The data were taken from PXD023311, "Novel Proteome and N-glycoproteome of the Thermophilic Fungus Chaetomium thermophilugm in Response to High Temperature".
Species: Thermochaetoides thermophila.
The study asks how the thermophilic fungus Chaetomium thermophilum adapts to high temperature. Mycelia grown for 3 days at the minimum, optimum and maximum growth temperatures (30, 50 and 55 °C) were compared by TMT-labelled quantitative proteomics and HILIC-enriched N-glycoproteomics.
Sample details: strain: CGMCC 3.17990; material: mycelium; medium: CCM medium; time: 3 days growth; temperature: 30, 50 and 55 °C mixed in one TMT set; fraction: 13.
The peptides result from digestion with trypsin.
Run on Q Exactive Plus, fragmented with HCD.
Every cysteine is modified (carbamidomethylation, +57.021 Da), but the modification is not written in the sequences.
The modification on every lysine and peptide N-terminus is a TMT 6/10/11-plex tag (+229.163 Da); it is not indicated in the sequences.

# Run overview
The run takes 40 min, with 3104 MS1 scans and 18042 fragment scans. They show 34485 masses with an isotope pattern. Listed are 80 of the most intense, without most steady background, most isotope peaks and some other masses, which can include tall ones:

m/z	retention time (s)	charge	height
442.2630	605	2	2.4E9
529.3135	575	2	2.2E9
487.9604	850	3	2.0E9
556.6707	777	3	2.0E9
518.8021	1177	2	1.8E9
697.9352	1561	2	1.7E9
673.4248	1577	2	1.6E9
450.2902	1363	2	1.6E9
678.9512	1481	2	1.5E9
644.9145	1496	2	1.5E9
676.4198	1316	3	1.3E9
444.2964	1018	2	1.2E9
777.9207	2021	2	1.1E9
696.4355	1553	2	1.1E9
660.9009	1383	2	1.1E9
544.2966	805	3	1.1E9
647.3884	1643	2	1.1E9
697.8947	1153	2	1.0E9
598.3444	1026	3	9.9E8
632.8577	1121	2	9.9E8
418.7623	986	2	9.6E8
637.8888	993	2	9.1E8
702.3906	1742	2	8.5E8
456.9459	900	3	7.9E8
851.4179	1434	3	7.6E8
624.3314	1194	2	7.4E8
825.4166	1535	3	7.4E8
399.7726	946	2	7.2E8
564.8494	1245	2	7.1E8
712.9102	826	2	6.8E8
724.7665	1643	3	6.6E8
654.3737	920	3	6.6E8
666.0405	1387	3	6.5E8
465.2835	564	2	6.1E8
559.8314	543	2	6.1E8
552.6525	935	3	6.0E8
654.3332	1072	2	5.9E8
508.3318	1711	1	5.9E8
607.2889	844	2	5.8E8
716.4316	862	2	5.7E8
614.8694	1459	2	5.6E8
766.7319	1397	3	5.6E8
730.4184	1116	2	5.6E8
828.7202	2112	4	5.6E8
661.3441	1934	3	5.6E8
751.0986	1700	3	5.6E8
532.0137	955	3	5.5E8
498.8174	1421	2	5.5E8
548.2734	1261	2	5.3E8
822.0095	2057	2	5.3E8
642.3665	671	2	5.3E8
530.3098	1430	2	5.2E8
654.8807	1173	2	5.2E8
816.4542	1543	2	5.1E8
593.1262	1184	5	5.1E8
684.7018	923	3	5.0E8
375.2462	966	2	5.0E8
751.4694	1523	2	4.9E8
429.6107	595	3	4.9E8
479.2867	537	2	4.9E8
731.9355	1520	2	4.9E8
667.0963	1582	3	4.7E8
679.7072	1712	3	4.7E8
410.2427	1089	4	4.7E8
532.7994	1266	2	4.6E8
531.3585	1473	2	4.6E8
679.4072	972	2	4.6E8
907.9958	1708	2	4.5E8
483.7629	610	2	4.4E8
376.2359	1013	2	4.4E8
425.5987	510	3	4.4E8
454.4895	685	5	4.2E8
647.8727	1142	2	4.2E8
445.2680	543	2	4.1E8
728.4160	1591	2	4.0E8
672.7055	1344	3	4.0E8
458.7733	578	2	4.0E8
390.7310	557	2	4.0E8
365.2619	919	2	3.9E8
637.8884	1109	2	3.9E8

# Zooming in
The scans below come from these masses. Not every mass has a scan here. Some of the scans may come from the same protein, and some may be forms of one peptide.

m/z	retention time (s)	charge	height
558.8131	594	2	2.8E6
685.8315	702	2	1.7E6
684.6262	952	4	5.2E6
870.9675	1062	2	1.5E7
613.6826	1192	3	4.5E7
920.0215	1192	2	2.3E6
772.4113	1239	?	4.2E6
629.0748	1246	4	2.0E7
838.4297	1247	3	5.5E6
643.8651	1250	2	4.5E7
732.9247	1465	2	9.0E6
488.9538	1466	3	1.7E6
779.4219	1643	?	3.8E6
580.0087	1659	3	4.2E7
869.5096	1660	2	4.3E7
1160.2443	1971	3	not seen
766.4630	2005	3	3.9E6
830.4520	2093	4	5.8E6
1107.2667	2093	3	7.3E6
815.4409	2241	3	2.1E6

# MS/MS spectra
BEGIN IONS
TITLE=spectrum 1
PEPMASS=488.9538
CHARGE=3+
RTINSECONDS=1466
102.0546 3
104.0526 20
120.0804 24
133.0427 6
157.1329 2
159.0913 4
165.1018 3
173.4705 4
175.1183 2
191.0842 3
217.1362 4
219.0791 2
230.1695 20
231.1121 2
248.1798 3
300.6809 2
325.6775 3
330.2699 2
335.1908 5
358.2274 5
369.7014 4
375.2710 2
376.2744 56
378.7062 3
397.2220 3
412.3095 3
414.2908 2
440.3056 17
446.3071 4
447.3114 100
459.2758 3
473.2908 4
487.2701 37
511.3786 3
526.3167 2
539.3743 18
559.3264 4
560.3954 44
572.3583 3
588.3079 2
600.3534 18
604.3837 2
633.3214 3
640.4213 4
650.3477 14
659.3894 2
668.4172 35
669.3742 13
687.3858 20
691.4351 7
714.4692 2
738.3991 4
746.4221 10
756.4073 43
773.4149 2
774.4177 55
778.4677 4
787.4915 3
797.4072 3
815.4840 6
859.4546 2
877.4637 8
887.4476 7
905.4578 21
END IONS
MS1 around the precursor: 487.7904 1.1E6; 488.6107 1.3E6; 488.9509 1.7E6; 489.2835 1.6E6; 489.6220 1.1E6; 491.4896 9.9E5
Assignment: GAELSSMLAK
How sure: 99%
Source protein: Uncharacterized protein (CTHT_0011900, G0S106, Chaetomium thermophilum)
Fragment assignments: imm(E) (102.0546), imm(M) (104.0526), int SM-CO (191.0842), int SM (219.0791), whole tag (230.1695), b2 (358.2274), y1 (376.2744), y2 (447.3114), a3 (459.2758), b3 (487.2701), y3 (560.3954), a4 (572.3583), b4 (600.3534), a5 (659.3894), b5-H2O (669.3742), b5 (687.3858), y4 (691.4351), a6 (746.4221), b6-H2O (756.4073), b6 (774.4177), y5 (778.4677), a7 (877.4637), b7-H2O (887.4476), b7 (905.4578)

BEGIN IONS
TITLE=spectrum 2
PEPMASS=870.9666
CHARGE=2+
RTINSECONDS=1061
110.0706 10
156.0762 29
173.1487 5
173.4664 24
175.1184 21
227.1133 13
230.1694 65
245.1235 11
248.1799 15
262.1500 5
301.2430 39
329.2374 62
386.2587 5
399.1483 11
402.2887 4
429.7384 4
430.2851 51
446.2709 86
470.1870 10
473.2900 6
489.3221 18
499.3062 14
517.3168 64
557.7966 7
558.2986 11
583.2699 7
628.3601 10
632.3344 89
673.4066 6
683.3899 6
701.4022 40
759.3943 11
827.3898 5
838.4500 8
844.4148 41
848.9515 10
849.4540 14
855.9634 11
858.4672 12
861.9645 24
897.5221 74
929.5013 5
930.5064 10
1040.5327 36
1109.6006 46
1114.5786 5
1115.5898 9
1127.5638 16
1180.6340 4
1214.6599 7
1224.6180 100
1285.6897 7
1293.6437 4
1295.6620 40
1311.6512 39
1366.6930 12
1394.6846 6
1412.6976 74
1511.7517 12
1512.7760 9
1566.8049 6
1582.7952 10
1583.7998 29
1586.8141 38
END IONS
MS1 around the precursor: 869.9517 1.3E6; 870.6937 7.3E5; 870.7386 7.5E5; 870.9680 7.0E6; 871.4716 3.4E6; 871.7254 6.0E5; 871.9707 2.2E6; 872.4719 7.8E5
Assignment: VTSPSPVPDADAISR
How sure: 99%
Source protein: Ctp-dependent diacylglycerol kinase-like protein (CTHT_0006610, G0RYG5, Chaetomium thermophilum)
Fragment assignments: y1 (175.1184), whole tag (230.1694), y2-NH3 (245.1235), y2 (262.1500), a1 (301.2430), b1 (329.2374), int PDAD (399.1483), a2 (402.2887), b2 (430.2851), y4 (446.2709), int PDADA (470.1870), a3 (489.3221), b3-H2O (499.3062), b3 (517.3168), int PDADAI (583.2699), y6 (632.3344), a5 (673.4066), b5-H2O (683.3899), b5 (701.4022), y8-NH3 (827.3898), y8 (844.4148), p-H2O++ (861.9645), b7 (897.5221), y10 (1040.5327), b9 (1109.6006), y11 (1127.5638), b10 (1180.6340), y12 (1224.6180), y13-H2O (1293.6437), b11 (1295.6620), y13 (1311.6512), b12 (1366.6930), y14-H2O (1394.6846), y14 (1412.6976), b14 (1566.8049)

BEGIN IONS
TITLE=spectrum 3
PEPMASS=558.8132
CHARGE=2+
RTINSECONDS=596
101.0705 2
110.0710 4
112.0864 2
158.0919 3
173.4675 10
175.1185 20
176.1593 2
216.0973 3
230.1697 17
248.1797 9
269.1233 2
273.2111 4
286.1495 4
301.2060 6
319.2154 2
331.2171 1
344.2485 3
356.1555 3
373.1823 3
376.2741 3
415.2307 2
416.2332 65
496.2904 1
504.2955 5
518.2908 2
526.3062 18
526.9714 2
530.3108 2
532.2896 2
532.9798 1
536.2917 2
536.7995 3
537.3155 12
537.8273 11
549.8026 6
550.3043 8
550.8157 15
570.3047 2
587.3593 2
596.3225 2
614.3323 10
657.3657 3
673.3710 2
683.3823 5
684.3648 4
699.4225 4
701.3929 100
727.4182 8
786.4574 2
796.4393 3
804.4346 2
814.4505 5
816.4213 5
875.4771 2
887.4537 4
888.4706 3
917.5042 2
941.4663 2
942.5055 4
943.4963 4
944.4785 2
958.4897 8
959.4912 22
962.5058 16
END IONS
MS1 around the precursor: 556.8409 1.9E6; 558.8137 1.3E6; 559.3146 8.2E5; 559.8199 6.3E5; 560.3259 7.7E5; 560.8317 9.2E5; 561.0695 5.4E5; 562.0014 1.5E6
Assignment: ADPTLSQR
How sure: 99%
Source protein: non-specific serine/threonine protein kinase (CTHT_0059160, G0SD70, Chaetomium thermophilum)
Fragment assignments: imm(Q) (101.0705), imm(R-NH3) (112.0864), y1-NH3 (158.0919), y1 (175.1185), int SQ (216.0973), whole tag (230.1697), a1 (273.2111), y2-NH3 (286.1495), b1 (301.2060), y3-NH3 (373.1823), b2 (416.2332), p-H2O++ (549.8026), p-NH3++ (550.3043), b4-H2O (596.3225), b4 (614.3323), y6-H2O (683.3823), y6-NH3 (684.3648), a5 (699.4225), y6 (701.3929), b5 (727.4182), a6 (786.4574), b6-H2O (796.4393), b6 (814.4505), y7 (816.4213), b7 (942.5055)

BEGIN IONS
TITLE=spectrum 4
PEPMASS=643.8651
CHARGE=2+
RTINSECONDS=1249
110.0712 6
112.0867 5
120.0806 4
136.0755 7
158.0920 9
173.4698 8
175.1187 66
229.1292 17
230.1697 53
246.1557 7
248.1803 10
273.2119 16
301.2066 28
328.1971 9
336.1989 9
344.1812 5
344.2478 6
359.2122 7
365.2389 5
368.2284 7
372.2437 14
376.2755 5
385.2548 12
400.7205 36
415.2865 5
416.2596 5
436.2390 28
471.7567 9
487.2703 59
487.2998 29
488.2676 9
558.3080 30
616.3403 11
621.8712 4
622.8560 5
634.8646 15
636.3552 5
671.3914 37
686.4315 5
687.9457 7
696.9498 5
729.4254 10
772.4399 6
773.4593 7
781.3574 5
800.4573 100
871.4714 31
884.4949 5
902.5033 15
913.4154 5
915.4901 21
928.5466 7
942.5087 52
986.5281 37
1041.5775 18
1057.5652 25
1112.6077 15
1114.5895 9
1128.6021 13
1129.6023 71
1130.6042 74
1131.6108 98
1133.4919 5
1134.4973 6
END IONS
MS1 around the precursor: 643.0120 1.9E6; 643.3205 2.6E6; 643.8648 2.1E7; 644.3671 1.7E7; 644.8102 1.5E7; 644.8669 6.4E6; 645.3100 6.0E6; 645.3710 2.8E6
Assignment: AADAIEAAVAR
How sure: 99%
Source protein: Uncharacterized protein (CTHT_0011900, G0S106, Chaetomium thermophilum)
Fragment assignments: imm(R-NH3) (112.0867), y1-NH3 (158.0920), y1 (175.1187), y2-NH3 (229.1292), whole tag (230.1697), y2 (246.1557), a1 (273.2119), b1 (301.2066), y3-NH3 (328.1971), a2 (344.2478), b2 (372.2437), y4 (416.2596), b3 (487.2703), y5 (487.2998), b4 (558.3080), y6 (616.3403), p-H2O++ (634.8646), b5 (671.3914), y7 (729.4254), y8 (800.4573), b7 (871.4714), y9 (915.4901), b8 (942.5087), y10 (986.5281), b9 (1041.5775), b10 (1112.6077)

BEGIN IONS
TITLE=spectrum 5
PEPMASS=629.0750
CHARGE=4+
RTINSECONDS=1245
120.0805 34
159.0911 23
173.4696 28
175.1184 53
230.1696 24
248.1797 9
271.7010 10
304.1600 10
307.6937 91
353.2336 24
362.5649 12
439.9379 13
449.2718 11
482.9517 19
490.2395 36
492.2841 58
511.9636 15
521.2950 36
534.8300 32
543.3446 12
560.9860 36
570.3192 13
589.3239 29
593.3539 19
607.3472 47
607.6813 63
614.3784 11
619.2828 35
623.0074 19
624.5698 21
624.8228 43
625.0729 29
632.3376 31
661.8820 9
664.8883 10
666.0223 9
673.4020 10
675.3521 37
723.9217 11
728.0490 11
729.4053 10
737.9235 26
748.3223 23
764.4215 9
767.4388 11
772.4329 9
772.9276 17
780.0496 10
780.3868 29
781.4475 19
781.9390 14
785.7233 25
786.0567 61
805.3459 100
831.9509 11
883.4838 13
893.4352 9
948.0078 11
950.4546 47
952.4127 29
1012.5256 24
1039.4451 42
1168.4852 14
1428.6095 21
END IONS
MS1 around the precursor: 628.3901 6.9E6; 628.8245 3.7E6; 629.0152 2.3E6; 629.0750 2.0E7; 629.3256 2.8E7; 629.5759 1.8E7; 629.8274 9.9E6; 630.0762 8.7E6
Assignment: RLDNKPYESFGEEWER
How sure: 99%
Source protein: Uncharacterized protein (CTHT_0070440, G0SHL3, Chaetomium thermophilum)
Fragment assignments: imm(F) (120.0805), imm(W) (159.0911), y1 (175.1184), whole tag (230.1696), y2 (304.1600), b3++ (307.6937), b5+++ (362.5649), b7+++ (449.2718), y3 (490.2395), b8+++ (492.2841), b9+++ (521.2950), b5-NH3++ (534.8300), b5++ (543.3446), b10+++ (570.3192), b11+++ (589.3239), b3 (614.3784), y4 (619.2828), p-H2O++++ (624.5698), p-NH3++++ (624.8228), p-NH3++++ isotope (625.0729), b12+++ (632.3376), b7-NH3++ (664.8883), b7++ (673.4020), b13+++ (675.3521), b8-NH3++ (729.4053), b8++ (737.9235), y5 (748.3223), b9-H2O++ (772.4329), b9-NH3++ (772.9276), b15+++ (780.3868), y6 (805.3459), b11++ (883.4838), y12++ (893.4352), b12++ (948.0078), y13++ (950.4546), y7 (952.4127), b13++ (1012.5256), y8 (1039.4451), y9 (1168.4852), y11 (1428.6095)

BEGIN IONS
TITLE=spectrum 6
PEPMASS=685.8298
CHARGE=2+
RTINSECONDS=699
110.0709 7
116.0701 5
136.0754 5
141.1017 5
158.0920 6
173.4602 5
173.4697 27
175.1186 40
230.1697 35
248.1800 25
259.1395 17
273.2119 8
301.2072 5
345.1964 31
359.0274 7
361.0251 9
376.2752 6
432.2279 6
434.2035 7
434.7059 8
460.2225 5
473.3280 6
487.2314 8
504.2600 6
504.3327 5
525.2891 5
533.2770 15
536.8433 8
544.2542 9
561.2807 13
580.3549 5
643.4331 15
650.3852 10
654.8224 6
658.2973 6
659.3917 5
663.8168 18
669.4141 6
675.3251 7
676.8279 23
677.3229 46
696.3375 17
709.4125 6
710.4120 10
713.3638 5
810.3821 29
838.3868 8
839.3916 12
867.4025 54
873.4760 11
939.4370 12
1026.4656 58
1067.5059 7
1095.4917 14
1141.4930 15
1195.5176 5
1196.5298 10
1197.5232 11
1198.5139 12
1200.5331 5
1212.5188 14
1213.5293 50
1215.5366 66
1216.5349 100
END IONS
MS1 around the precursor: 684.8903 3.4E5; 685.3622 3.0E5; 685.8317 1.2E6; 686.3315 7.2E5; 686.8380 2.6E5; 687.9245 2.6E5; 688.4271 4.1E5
Assignment: DSTYNGPMTR
How sure: 99%
Source protein: Ctp-dependent diacylglycerol kinase-like protein (CTHT_0006610, G0RYG5, Chaetomium thermophilum)
Fragment assignments: imm(Y) (136.0754), y1-NH3 (158.0920), y1 (175.1186), whole tag (230.1697), y2-NH3 (259.1395), b1 (345.1964), b2 (432.2279), y4-NH3 (487.2314), y4 (504.2600), b3 (533.2770), y5-NH3 (544.2542), y5 (561.2807), y6-NH3 (658.2973), y6 (675.3251), p-H2O++ (676.8279), p-NH3++ (677.3229), b4 (696.3375), b5 (810.3821), y7 (838.3868), b6 (867.4025), y8 (939.4370), y9 (1026.4656), a8 (1067.5059), b8 (1095.4917)

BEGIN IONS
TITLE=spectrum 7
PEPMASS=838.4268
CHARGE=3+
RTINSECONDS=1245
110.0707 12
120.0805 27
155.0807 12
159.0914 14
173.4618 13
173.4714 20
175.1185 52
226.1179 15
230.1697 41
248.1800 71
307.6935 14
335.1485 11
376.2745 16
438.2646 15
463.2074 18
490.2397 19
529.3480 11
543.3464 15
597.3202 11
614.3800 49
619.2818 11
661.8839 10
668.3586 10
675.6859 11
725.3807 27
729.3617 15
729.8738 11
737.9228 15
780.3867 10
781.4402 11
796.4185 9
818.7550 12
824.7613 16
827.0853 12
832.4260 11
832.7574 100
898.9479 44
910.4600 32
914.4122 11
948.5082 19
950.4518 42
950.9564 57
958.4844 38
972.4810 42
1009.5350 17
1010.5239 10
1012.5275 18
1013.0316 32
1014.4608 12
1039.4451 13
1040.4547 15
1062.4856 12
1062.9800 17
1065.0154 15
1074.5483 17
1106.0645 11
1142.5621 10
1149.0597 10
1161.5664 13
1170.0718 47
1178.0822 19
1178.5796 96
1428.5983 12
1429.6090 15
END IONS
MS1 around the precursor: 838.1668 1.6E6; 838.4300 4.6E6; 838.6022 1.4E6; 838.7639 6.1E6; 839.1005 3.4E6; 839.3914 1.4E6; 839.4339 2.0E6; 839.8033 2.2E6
Same neutral mass as scan 5, in a different charge state and at about the same time. Shared peaks include scan 5's b8++, b13++, y1, y3, y4, y8, y11 and y13++.
Assignment: RLDNKPYESFGEEWER
How sure: 90%
Source protein: Uncharacterized protein (CTHT_0070440, G0SHL3, Chaetomium thermophilum)
Fragment assignments: imm(F) (120.0805), imm(W) (159.0914), y1 (175.1185), whole tag (230.1697), b3++ (307.6935), y3 (490.2397), b5++ (543.3464), b3 (614.3800), y4 (619.2818), b8++ (737.9228), b9++ (781.4402), p-H2O+++ (832.4260), p-NH3+++ (832.7574), y13++ (950.4518), y13++ isotope (950.9564), b13++ (1012.5275), b13++ isotope (1013.0316), y8 (1039.4451), y8 isotope (1040.4547), b15-NH3++ (1161.5664), y11 (1428.5983), y11 isotope (1429.6090)

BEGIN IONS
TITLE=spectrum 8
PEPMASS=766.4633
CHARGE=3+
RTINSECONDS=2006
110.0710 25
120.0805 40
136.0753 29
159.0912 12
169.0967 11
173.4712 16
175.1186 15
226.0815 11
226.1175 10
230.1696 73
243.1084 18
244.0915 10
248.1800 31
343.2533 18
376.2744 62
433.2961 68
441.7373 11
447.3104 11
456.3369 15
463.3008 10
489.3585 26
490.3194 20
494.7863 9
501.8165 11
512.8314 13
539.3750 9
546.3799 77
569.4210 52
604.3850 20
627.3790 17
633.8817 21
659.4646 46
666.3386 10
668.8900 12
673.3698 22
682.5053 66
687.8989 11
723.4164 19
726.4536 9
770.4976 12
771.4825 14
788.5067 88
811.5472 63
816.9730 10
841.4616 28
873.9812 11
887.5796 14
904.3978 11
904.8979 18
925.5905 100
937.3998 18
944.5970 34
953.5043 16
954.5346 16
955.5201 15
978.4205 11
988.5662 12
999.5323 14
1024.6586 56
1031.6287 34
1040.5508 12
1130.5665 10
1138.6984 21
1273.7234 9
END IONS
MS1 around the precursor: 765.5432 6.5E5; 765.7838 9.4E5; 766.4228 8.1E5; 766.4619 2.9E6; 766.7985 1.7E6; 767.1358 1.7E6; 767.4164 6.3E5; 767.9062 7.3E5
Assignment: no reliable match

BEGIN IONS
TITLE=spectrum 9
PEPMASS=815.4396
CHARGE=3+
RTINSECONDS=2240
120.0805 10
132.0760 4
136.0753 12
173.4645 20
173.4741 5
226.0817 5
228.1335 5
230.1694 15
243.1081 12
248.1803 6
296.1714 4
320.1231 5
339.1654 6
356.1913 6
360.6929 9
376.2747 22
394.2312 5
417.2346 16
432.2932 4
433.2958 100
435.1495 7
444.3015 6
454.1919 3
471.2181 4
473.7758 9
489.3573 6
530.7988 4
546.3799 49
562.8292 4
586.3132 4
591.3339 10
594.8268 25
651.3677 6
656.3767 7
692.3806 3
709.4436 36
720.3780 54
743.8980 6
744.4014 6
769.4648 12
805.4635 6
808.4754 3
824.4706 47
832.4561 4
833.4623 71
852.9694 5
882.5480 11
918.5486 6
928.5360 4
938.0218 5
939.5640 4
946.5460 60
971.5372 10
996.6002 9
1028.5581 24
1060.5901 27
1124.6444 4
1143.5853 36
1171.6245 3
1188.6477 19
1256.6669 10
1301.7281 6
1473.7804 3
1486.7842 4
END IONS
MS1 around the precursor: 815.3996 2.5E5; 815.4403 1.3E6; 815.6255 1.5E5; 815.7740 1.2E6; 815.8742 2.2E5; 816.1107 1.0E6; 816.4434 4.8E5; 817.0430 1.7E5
Assignment: TLM[Oxidation]ELLNQLDGFDYLGK
How sure: 99%
Source protein: 26S protease subunit RPT4 (26S protease subunit SUG2)-like protein (CTHT_0003750, G0RZQ0, Chaetomium thermophilum)
Fragment assignments: imm(F) (120.0805), imm(Y) (136.0753), int LN (228.1335), whole tag (230.1694), int NQ (243.1081), int DGF (320.1231), int LNQ (356.1913), y1 (376.2747), y2 (433.2958), int DGFD (435.1495), b2 (444.3015), int NQLD (471.2181), y3 (546.3799), b3 (591.3339), b4-CH4SO (656.3767), a4 (692.3806), y4 (709.4436), b4 (720.3780), b5-CH4SO (769.4648), a5 (805.4635), y5 (824.4706), b5 (833.4623), b6-CH4SO (882.5480), a6 (918.5486), b6-H2O (928.5360), b6 (946.5460), y6 (971.5372), y7 (1028.5581), b7 (1060.5901), b8-CH4SO (1124.6444), y8 (1143.5853), b8-NH3 (1171.6245), b8 (1188.6477), y9 (1256.6669), b9 (1301.7281), b11 (1473.7804)

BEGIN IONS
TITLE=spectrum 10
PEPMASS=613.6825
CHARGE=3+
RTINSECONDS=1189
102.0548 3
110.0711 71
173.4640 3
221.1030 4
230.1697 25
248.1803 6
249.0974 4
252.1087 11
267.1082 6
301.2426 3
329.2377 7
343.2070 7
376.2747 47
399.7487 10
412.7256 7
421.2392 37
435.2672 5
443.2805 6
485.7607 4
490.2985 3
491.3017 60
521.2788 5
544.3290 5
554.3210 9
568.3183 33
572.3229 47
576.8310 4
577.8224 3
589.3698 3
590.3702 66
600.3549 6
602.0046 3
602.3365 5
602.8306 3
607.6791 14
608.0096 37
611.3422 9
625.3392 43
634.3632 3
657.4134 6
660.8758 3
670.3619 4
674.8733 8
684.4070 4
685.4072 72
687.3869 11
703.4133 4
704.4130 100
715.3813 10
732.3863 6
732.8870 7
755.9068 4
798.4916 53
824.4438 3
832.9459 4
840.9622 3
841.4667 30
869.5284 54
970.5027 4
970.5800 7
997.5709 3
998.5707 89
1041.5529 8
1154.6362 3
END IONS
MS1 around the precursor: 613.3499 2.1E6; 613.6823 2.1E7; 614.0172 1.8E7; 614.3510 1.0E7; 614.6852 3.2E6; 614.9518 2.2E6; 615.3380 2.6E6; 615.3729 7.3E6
Assignment: VNEILAEHNVDK
How sure: 99%
Source protein: 2-oxoglutarate reductase (CTHT_0028080, G0S7G7, Chaetomium thermophilum)
Fragment assignments: imm(E) (102.0548), imm(H) (110.0711), whole tag (230.1697), int EH-H2O (249.0974), int HN (252.1087), int EH (267.1082), a1 (301.2426), b1 (329.2377), y1 (376.2747), y5-NH3++ (412.7256), y5++ (421.2392), b2 (443.2805), y6++ (485.7607), y2 (491.3017), y7++ (521.2788), a3 (544.3290), b8++ (568.3183), b3 (572.3229), y8++ (577.8224), y3 (590.3702), p-H2O+++ (607.6791), p-NH3+++ (608.0096), b9++ (625.3392), y9++ (634.3632), a4 (657.4134), b10++ (674.8733), b4 (685.4072), y4-NH3 (687.3869), y4 (704.4130), b11++ (732.3863), b11++ isotope (732.8870), y11++ (755.9068), b5 (798.4916), y5-NH3 (824.4438), y5 (841.4667), b6 (869.5284), a7 (970.5800), b7 (998.5707), y7 (1041.5529), y8 (1154.6362)

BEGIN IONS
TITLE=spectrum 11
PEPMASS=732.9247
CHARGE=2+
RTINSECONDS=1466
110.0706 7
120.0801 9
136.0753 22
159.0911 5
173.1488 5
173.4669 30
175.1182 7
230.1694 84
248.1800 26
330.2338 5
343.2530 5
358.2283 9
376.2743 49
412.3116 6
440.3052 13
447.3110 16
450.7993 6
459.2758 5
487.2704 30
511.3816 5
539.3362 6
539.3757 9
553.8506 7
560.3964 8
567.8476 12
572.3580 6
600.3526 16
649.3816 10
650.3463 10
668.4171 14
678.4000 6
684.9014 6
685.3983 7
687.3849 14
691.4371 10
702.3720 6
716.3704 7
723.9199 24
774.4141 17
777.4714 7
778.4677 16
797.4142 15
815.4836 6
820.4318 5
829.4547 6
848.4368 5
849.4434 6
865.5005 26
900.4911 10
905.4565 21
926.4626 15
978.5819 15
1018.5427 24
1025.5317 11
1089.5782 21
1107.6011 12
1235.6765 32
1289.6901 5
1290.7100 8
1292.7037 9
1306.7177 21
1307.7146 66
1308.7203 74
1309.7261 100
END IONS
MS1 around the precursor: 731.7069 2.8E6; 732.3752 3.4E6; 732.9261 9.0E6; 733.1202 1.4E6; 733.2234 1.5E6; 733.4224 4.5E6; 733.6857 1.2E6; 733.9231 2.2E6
The same neutral mass as scan 1, in a different charge state and at about the same time. Shared peaks include scan 1's b5, b6, b7, y1, y2, y3, y4 and y5.
Assignment: GAELSSMLAK
How sure: 99%
Source protein: Uncharacterized protein (CTHT_0011900, G0S106, Chaetomium thermophilum)
Fragment assignments: whole tag (230.1694), a2 (330.2338), b2 (358.2283), y1 (376.2743), y2 (447.3110), a3 (459.2758), b3 (487.2704), y3 (560.3964), a4 (572.3580), b4 (600.3526), b5 (687.3849), y4 (691.4371), p-H2O++ (723.9199), b6 (774.4141), y5 (778.4677), y6 (865.5005), b7 (905.4565), y7 (978.5819), b8 (1018.5427), b9 (1089.5782)

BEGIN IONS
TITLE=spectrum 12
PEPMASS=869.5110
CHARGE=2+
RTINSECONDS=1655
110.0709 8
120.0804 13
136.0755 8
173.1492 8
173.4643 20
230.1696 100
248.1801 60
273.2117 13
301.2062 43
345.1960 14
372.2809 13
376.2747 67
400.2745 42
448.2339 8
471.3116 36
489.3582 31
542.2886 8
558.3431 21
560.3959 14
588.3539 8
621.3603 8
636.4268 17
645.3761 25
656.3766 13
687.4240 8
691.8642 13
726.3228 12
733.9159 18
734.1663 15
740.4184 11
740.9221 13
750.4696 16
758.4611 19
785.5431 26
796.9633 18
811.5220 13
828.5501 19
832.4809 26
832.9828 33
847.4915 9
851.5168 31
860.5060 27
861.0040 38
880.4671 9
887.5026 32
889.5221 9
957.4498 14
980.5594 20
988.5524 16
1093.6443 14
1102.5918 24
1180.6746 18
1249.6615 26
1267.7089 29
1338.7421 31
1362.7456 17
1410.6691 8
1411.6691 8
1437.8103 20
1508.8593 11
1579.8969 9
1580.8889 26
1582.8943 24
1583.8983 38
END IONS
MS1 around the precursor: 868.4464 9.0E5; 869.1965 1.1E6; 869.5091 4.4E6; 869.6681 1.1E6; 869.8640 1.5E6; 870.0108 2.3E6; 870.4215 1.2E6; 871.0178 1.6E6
Assignment: AVASSLETNFLK
How sure: 99%
Source protein: 26S protease subunit RPT4 (26S protease subunit SUG2)-like protein (CTHT_0003750, G0RZQ0, Chaetomium thermophilum)
Fragment assignments: imm(F) (120.0804), whole tag (230.1696), a1 (273.2117), b1 (301.2062), a2 (372.2809), y1 (376.2747), b2 (400.2745), b3 (471.3116), y2 (489.3582), b4 (558.3431), y3 (636.4268), b5 (645.3761), y4 (750.4696), b6 (758.4611), y5 (851.5168), p-H2O++ (860.5060), p-NH3++ (861.0040), b7 (887.5026), y6 (980.5594), b8 (988.5524), y7 (1093.6443), b9 (1102.5918), y8 (1180.6746), b10 (1249.6615), y9 (1267.7089), y10 (1338.7421), b11 (1362.7456), y11 (1437.8103)

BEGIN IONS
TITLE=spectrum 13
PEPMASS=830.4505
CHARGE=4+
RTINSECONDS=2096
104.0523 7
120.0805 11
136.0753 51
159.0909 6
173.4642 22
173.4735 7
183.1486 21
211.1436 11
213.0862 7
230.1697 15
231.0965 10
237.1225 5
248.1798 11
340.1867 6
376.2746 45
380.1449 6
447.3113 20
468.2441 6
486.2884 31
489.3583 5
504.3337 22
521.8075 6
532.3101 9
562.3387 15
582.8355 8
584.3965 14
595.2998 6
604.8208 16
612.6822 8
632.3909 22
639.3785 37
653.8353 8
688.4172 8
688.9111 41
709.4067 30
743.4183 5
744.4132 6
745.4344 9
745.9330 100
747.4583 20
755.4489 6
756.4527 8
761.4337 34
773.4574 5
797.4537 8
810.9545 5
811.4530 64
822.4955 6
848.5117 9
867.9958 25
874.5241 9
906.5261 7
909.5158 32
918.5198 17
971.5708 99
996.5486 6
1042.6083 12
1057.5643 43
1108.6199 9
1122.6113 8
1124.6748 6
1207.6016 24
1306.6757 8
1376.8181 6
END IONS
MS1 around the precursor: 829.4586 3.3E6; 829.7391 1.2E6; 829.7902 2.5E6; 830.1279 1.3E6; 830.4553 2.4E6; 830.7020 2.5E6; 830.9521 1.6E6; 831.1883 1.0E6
Assignment: FKDVDTLVNMLTYDYAPIEQQK
How sure: 99%
Source protein: Mannose-6-phosphate isomerase (CTHT_0040500, G0SA00, Chaetomium thermophilum)
Fragment assignments: imm(M) (104.0523), imm(F) (120.0805), imm(Y) (136.0753), int PI-CO (183.1486), int PI (211.1436), whole tag (230.1697), int PIE (340.1867), y1 (376.2746), int TYD (380.1449), int PIEQ (468.2441), y6++ (486.2884), y2 (504.3337), y7++ (521.8075), b5++ (532.3101), b6++ (582.8355), y3 (632.3909), b7++ (639.3785), b8++ (688.9111), y4-H2O (743.4183), y4-NH3 (744.4132), b9++ (745.9330), y4 (761.4337), b10++ (811.4530), b11++ (867.9958), y5 (874.5241), b12-H2O++ (909.5158), b12++ (918.5198), y6 (971.5708), y7 (1042.6083), b14++ (1057.5643), b8 (1376.8181)

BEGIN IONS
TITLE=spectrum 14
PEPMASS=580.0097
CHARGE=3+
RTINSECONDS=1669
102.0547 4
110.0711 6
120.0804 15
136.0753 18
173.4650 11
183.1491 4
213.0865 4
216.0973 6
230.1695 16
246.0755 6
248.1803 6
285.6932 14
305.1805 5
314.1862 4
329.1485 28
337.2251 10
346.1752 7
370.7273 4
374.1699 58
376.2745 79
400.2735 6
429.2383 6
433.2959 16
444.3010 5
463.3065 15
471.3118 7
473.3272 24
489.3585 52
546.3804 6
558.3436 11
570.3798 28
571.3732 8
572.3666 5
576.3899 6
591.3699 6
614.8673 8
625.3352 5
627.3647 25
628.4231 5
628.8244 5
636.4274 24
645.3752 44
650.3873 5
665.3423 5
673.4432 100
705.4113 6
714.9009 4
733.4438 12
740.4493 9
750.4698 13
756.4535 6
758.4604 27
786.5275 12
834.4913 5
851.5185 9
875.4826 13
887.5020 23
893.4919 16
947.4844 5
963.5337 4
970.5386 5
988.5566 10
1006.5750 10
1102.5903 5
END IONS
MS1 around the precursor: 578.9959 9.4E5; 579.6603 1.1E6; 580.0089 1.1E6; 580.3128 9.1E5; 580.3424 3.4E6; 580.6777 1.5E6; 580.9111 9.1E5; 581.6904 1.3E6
The same neutral mass as scan 12, at another charge and at about the same time. The peaks in common include that scan's b7, b8, b9, y1, y2, y3, y4 and y5.
Assignment: AVASSLETNFLK
How sure: 99%
Source protein: 26S protease subunit RPT4 (26S protease subunit SUG2)-like protein (CTHT_0003750, G0RZQ0, Chaetomium thermophilum)
Fragment assignments: imm(E) (102.0547), imm(F) (120.0804), int TN (216.0973), whole tag (230.1695), y1 (376.2745), b2 (400.2735), b3 (471.3118), y2 (489.3585), b4 (558.3436), b5-H2O (627.3647), y3 (636.4274), b5 (645.3752), y4-NH3 (733.4438), b6-H2O (740.4493), y4 (750.4698), b6 (758.4604), y5-NH3 (834.4913), y5 (851.5185), b7 (887.5020), y6-NH3 (963.5337), b8-H2O (970.5386), b8 (988.5566), b9 (1102.5903)

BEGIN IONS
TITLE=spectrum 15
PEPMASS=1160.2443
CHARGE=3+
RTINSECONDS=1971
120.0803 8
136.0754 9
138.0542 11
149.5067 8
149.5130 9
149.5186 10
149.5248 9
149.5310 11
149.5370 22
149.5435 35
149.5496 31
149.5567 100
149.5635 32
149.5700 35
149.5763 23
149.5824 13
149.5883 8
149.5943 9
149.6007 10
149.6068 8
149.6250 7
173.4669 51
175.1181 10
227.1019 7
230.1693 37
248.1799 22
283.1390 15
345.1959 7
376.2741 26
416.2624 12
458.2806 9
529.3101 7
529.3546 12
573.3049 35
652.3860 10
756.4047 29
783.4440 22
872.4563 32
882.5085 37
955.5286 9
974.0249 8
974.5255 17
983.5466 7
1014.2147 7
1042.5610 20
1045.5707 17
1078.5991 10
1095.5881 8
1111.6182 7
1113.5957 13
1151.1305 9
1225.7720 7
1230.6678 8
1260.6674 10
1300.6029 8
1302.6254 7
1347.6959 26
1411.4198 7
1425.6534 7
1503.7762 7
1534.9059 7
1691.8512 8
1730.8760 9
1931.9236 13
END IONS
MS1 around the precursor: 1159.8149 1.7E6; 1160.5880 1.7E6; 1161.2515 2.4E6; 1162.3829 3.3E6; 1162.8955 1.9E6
Assignment: EVDPLVYNM[Oxidation]SLEDPGQVSFAGIGGLNDQIR
How sure: 90%
Source protein: 26S protease subunit RPT4 (26S protease subunit SUG2)-like protein (CTHT_0003750, G0RZQ0, Chaetomium thermophilum)
Fragment assignments: imm(F) (120.0803), imm(Y) (136.0754), y1 (175.1181), whole tag (230.1693), int PGQ (283.1390), y3 (416.2624), b2 (458.2806), b3 (573.3049), b5 (783.4440), y8 (872.4563), b6 (882.5085), y10 (1042.5610), b7 (1045.5707), y11-H2O (1095.5881), y11 (1113.5957), y12 (1260.6674), y13 (1347.6959)

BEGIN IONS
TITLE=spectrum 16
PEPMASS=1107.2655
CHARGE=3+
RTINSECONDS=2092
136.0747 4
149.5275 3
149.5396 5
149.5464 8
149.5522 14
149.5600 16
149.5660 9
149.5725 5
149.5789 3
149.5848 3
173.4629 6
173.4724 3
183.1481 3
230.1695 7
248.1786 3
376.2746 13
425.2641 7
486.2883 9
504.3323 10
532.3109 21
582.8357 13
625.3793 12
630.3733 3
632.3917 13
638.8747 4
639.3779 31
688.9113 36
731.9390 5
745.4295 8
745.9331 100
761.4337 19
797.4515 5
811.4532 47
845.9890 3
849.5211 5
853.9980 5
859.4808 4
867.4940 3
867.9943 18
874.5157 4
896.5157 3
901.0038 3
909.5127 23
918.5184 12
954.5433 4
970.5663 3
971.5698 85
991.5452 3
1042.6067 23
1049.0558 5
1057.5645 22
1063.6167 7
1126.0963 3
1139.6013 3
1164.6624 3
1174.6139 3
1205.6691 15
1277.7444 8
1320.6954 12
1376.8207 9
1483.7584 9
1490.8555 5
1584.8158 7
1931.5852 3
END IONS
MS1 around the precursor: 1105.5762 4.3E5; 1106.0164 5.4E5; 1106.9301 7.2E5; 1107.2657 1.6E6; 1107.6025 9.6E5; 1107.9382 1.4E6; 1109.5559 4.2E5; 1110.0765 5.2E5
Assignment: FKDVDTLVNMLTYDYAPIEQQK as its M+1 isotope
How sure: 99%
Source protein: Mannose-6-phosphate isomerase (CTHT_0040500, G0SA00, Chaetomium thermophilum)
Fragment assignments: imm(Y) (136.0747), whole tag (230.1695), y1 (376.2746), b3++ (425.2641), y6++ (486.2883), y2 (504.3323), b5++ (532.3109), b6++ (582.8357), b7-H2O++ (630.3733), y3 (632.3917), b7++ (639.3779), b8++ (688.9113), b9++ (745.9331), y4 (761.4337), b10++ (811.4532), b3 (849.5211), b11-NH3++ (859.4808), b11++ (867.9943), y5 (874.5157), b12-H2O++ (909.5127), b12++ (918.5184), y6-NH3 (954.5433), y6 (971.5698), b13-NH3++ (991.5452), y7 (1042.6067), b14-NH3++ (1049.0558), b14++ (1057.5645), b5 (1063.6167), b6 (1164.6624), b16++ (1174.6139), y8 (1205.6691), b7 (1277.7444), y9 (1320.6954), b8 (1376.8207), y10 (1483.7584), b9 (1490.8555), y11 (1584.8158)

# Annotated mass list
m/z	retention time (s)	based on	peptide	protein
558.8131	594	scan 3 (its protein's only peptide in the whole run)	ADPTLSQR	non-specific serine/threonine protein kinase (G0SD70) (rests on one peptide)
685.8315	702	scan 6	DSTYNGPMTR	Ctp-dependent diacylglycerol kinase-like protein (G0RYG5)
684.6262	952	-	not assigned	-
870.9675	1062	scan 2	VTSPSPVPDADAISR	Ctp-dependent diacylglycerol kinase-like protein (G0RYG5)
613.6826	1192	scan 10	VNEILAEHNVDK	2-oxoglutarate reductase (G0S7G7)
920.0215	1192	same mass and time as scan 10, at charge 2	VNEILAEHNVDK	2-oxoglutarate reductase (G0S7G7)
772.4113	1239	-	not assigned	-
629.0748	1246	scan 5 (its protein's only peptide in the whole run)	RLDNKPYESFGEEWER	Uncharacterized protein (G0SHL3) (rests on one peptide)
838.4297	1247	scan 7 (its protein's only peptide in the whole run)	RLDNKPYESFGEEWER	Uncharacterized protein (G0SHL3) (rests on one peptide)
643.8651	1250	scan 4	AADAIEAAVAR	Uncharacterized protein (G0S106)
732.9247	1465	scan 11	GAELSSMLAK	Uncharacterized protein (G0S106)
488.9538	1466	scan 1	GAELSSMLAK	Uncharacterized protein (G0S106)
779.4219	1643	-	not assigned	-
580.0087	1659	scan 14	AVASSLETNFLK	26S protease subunit RPT4 (26S protease subunit SUG2)-like protein (G0RZQ0)
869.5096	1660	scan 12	AVASSLETNFLK	26S protease subunit RPT4 (26S protease subunit SUG2)-like protein (G0RZQ0)
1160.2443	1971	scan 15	EVDPLVYNM[Oxidation]SLEDPGQVSFAGIGGLNDQIR	26S protease subunit RPT4 (26S protease subunit SUG2)-like protein (G0RZQ0)
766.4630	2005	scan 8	not assigned	-
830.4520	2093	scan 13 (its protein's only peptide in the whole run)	FKDVDTLVNMLTYDYAPIEQQK	Mannose-6-phosphate isomerase (G0SA00) (rests on one peptide)
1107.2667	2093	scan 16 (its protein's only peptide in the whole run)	FKDVDTLVNMLTYDYAPIEQQK as its M+1 isotope	Mannose-6-phosphate isomerase (G0SA00) (rests on one peptide)
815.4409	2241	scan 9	TLM[Oxidation]ELLNQLDGFDYLGK	26S protease subunit RPT4 (26S protease subunit SUG2)-like protein (G0RZQ0)

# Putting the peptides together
- Scans 1, 4 and 11: 2 peptides of Uncharacterized protein (CTHT_0011900, G0S106, Chaetomium thermophilum). These scans cover residues 546-555 and 827-837 of its 1050 residues.
- Scans 2 and 6: 2 peptides of Ctp-dependent diacylglycerol kinase-like protein (CTHT_0006610, G0RYG5, Chaetomium thermophilum). These scans cover residues 16-40 of its 409 residues.
- Scans 9, 12, 14 and 15: 3 peptides of 26S protease subunit RPT4 (26S protease subunit SUG2)-like protein (CTHT_0003750, G0RZQ0, Chaetomium thermophilum). These scans cover residues 116-145, 188-199 and 258-274 of its 391 residues.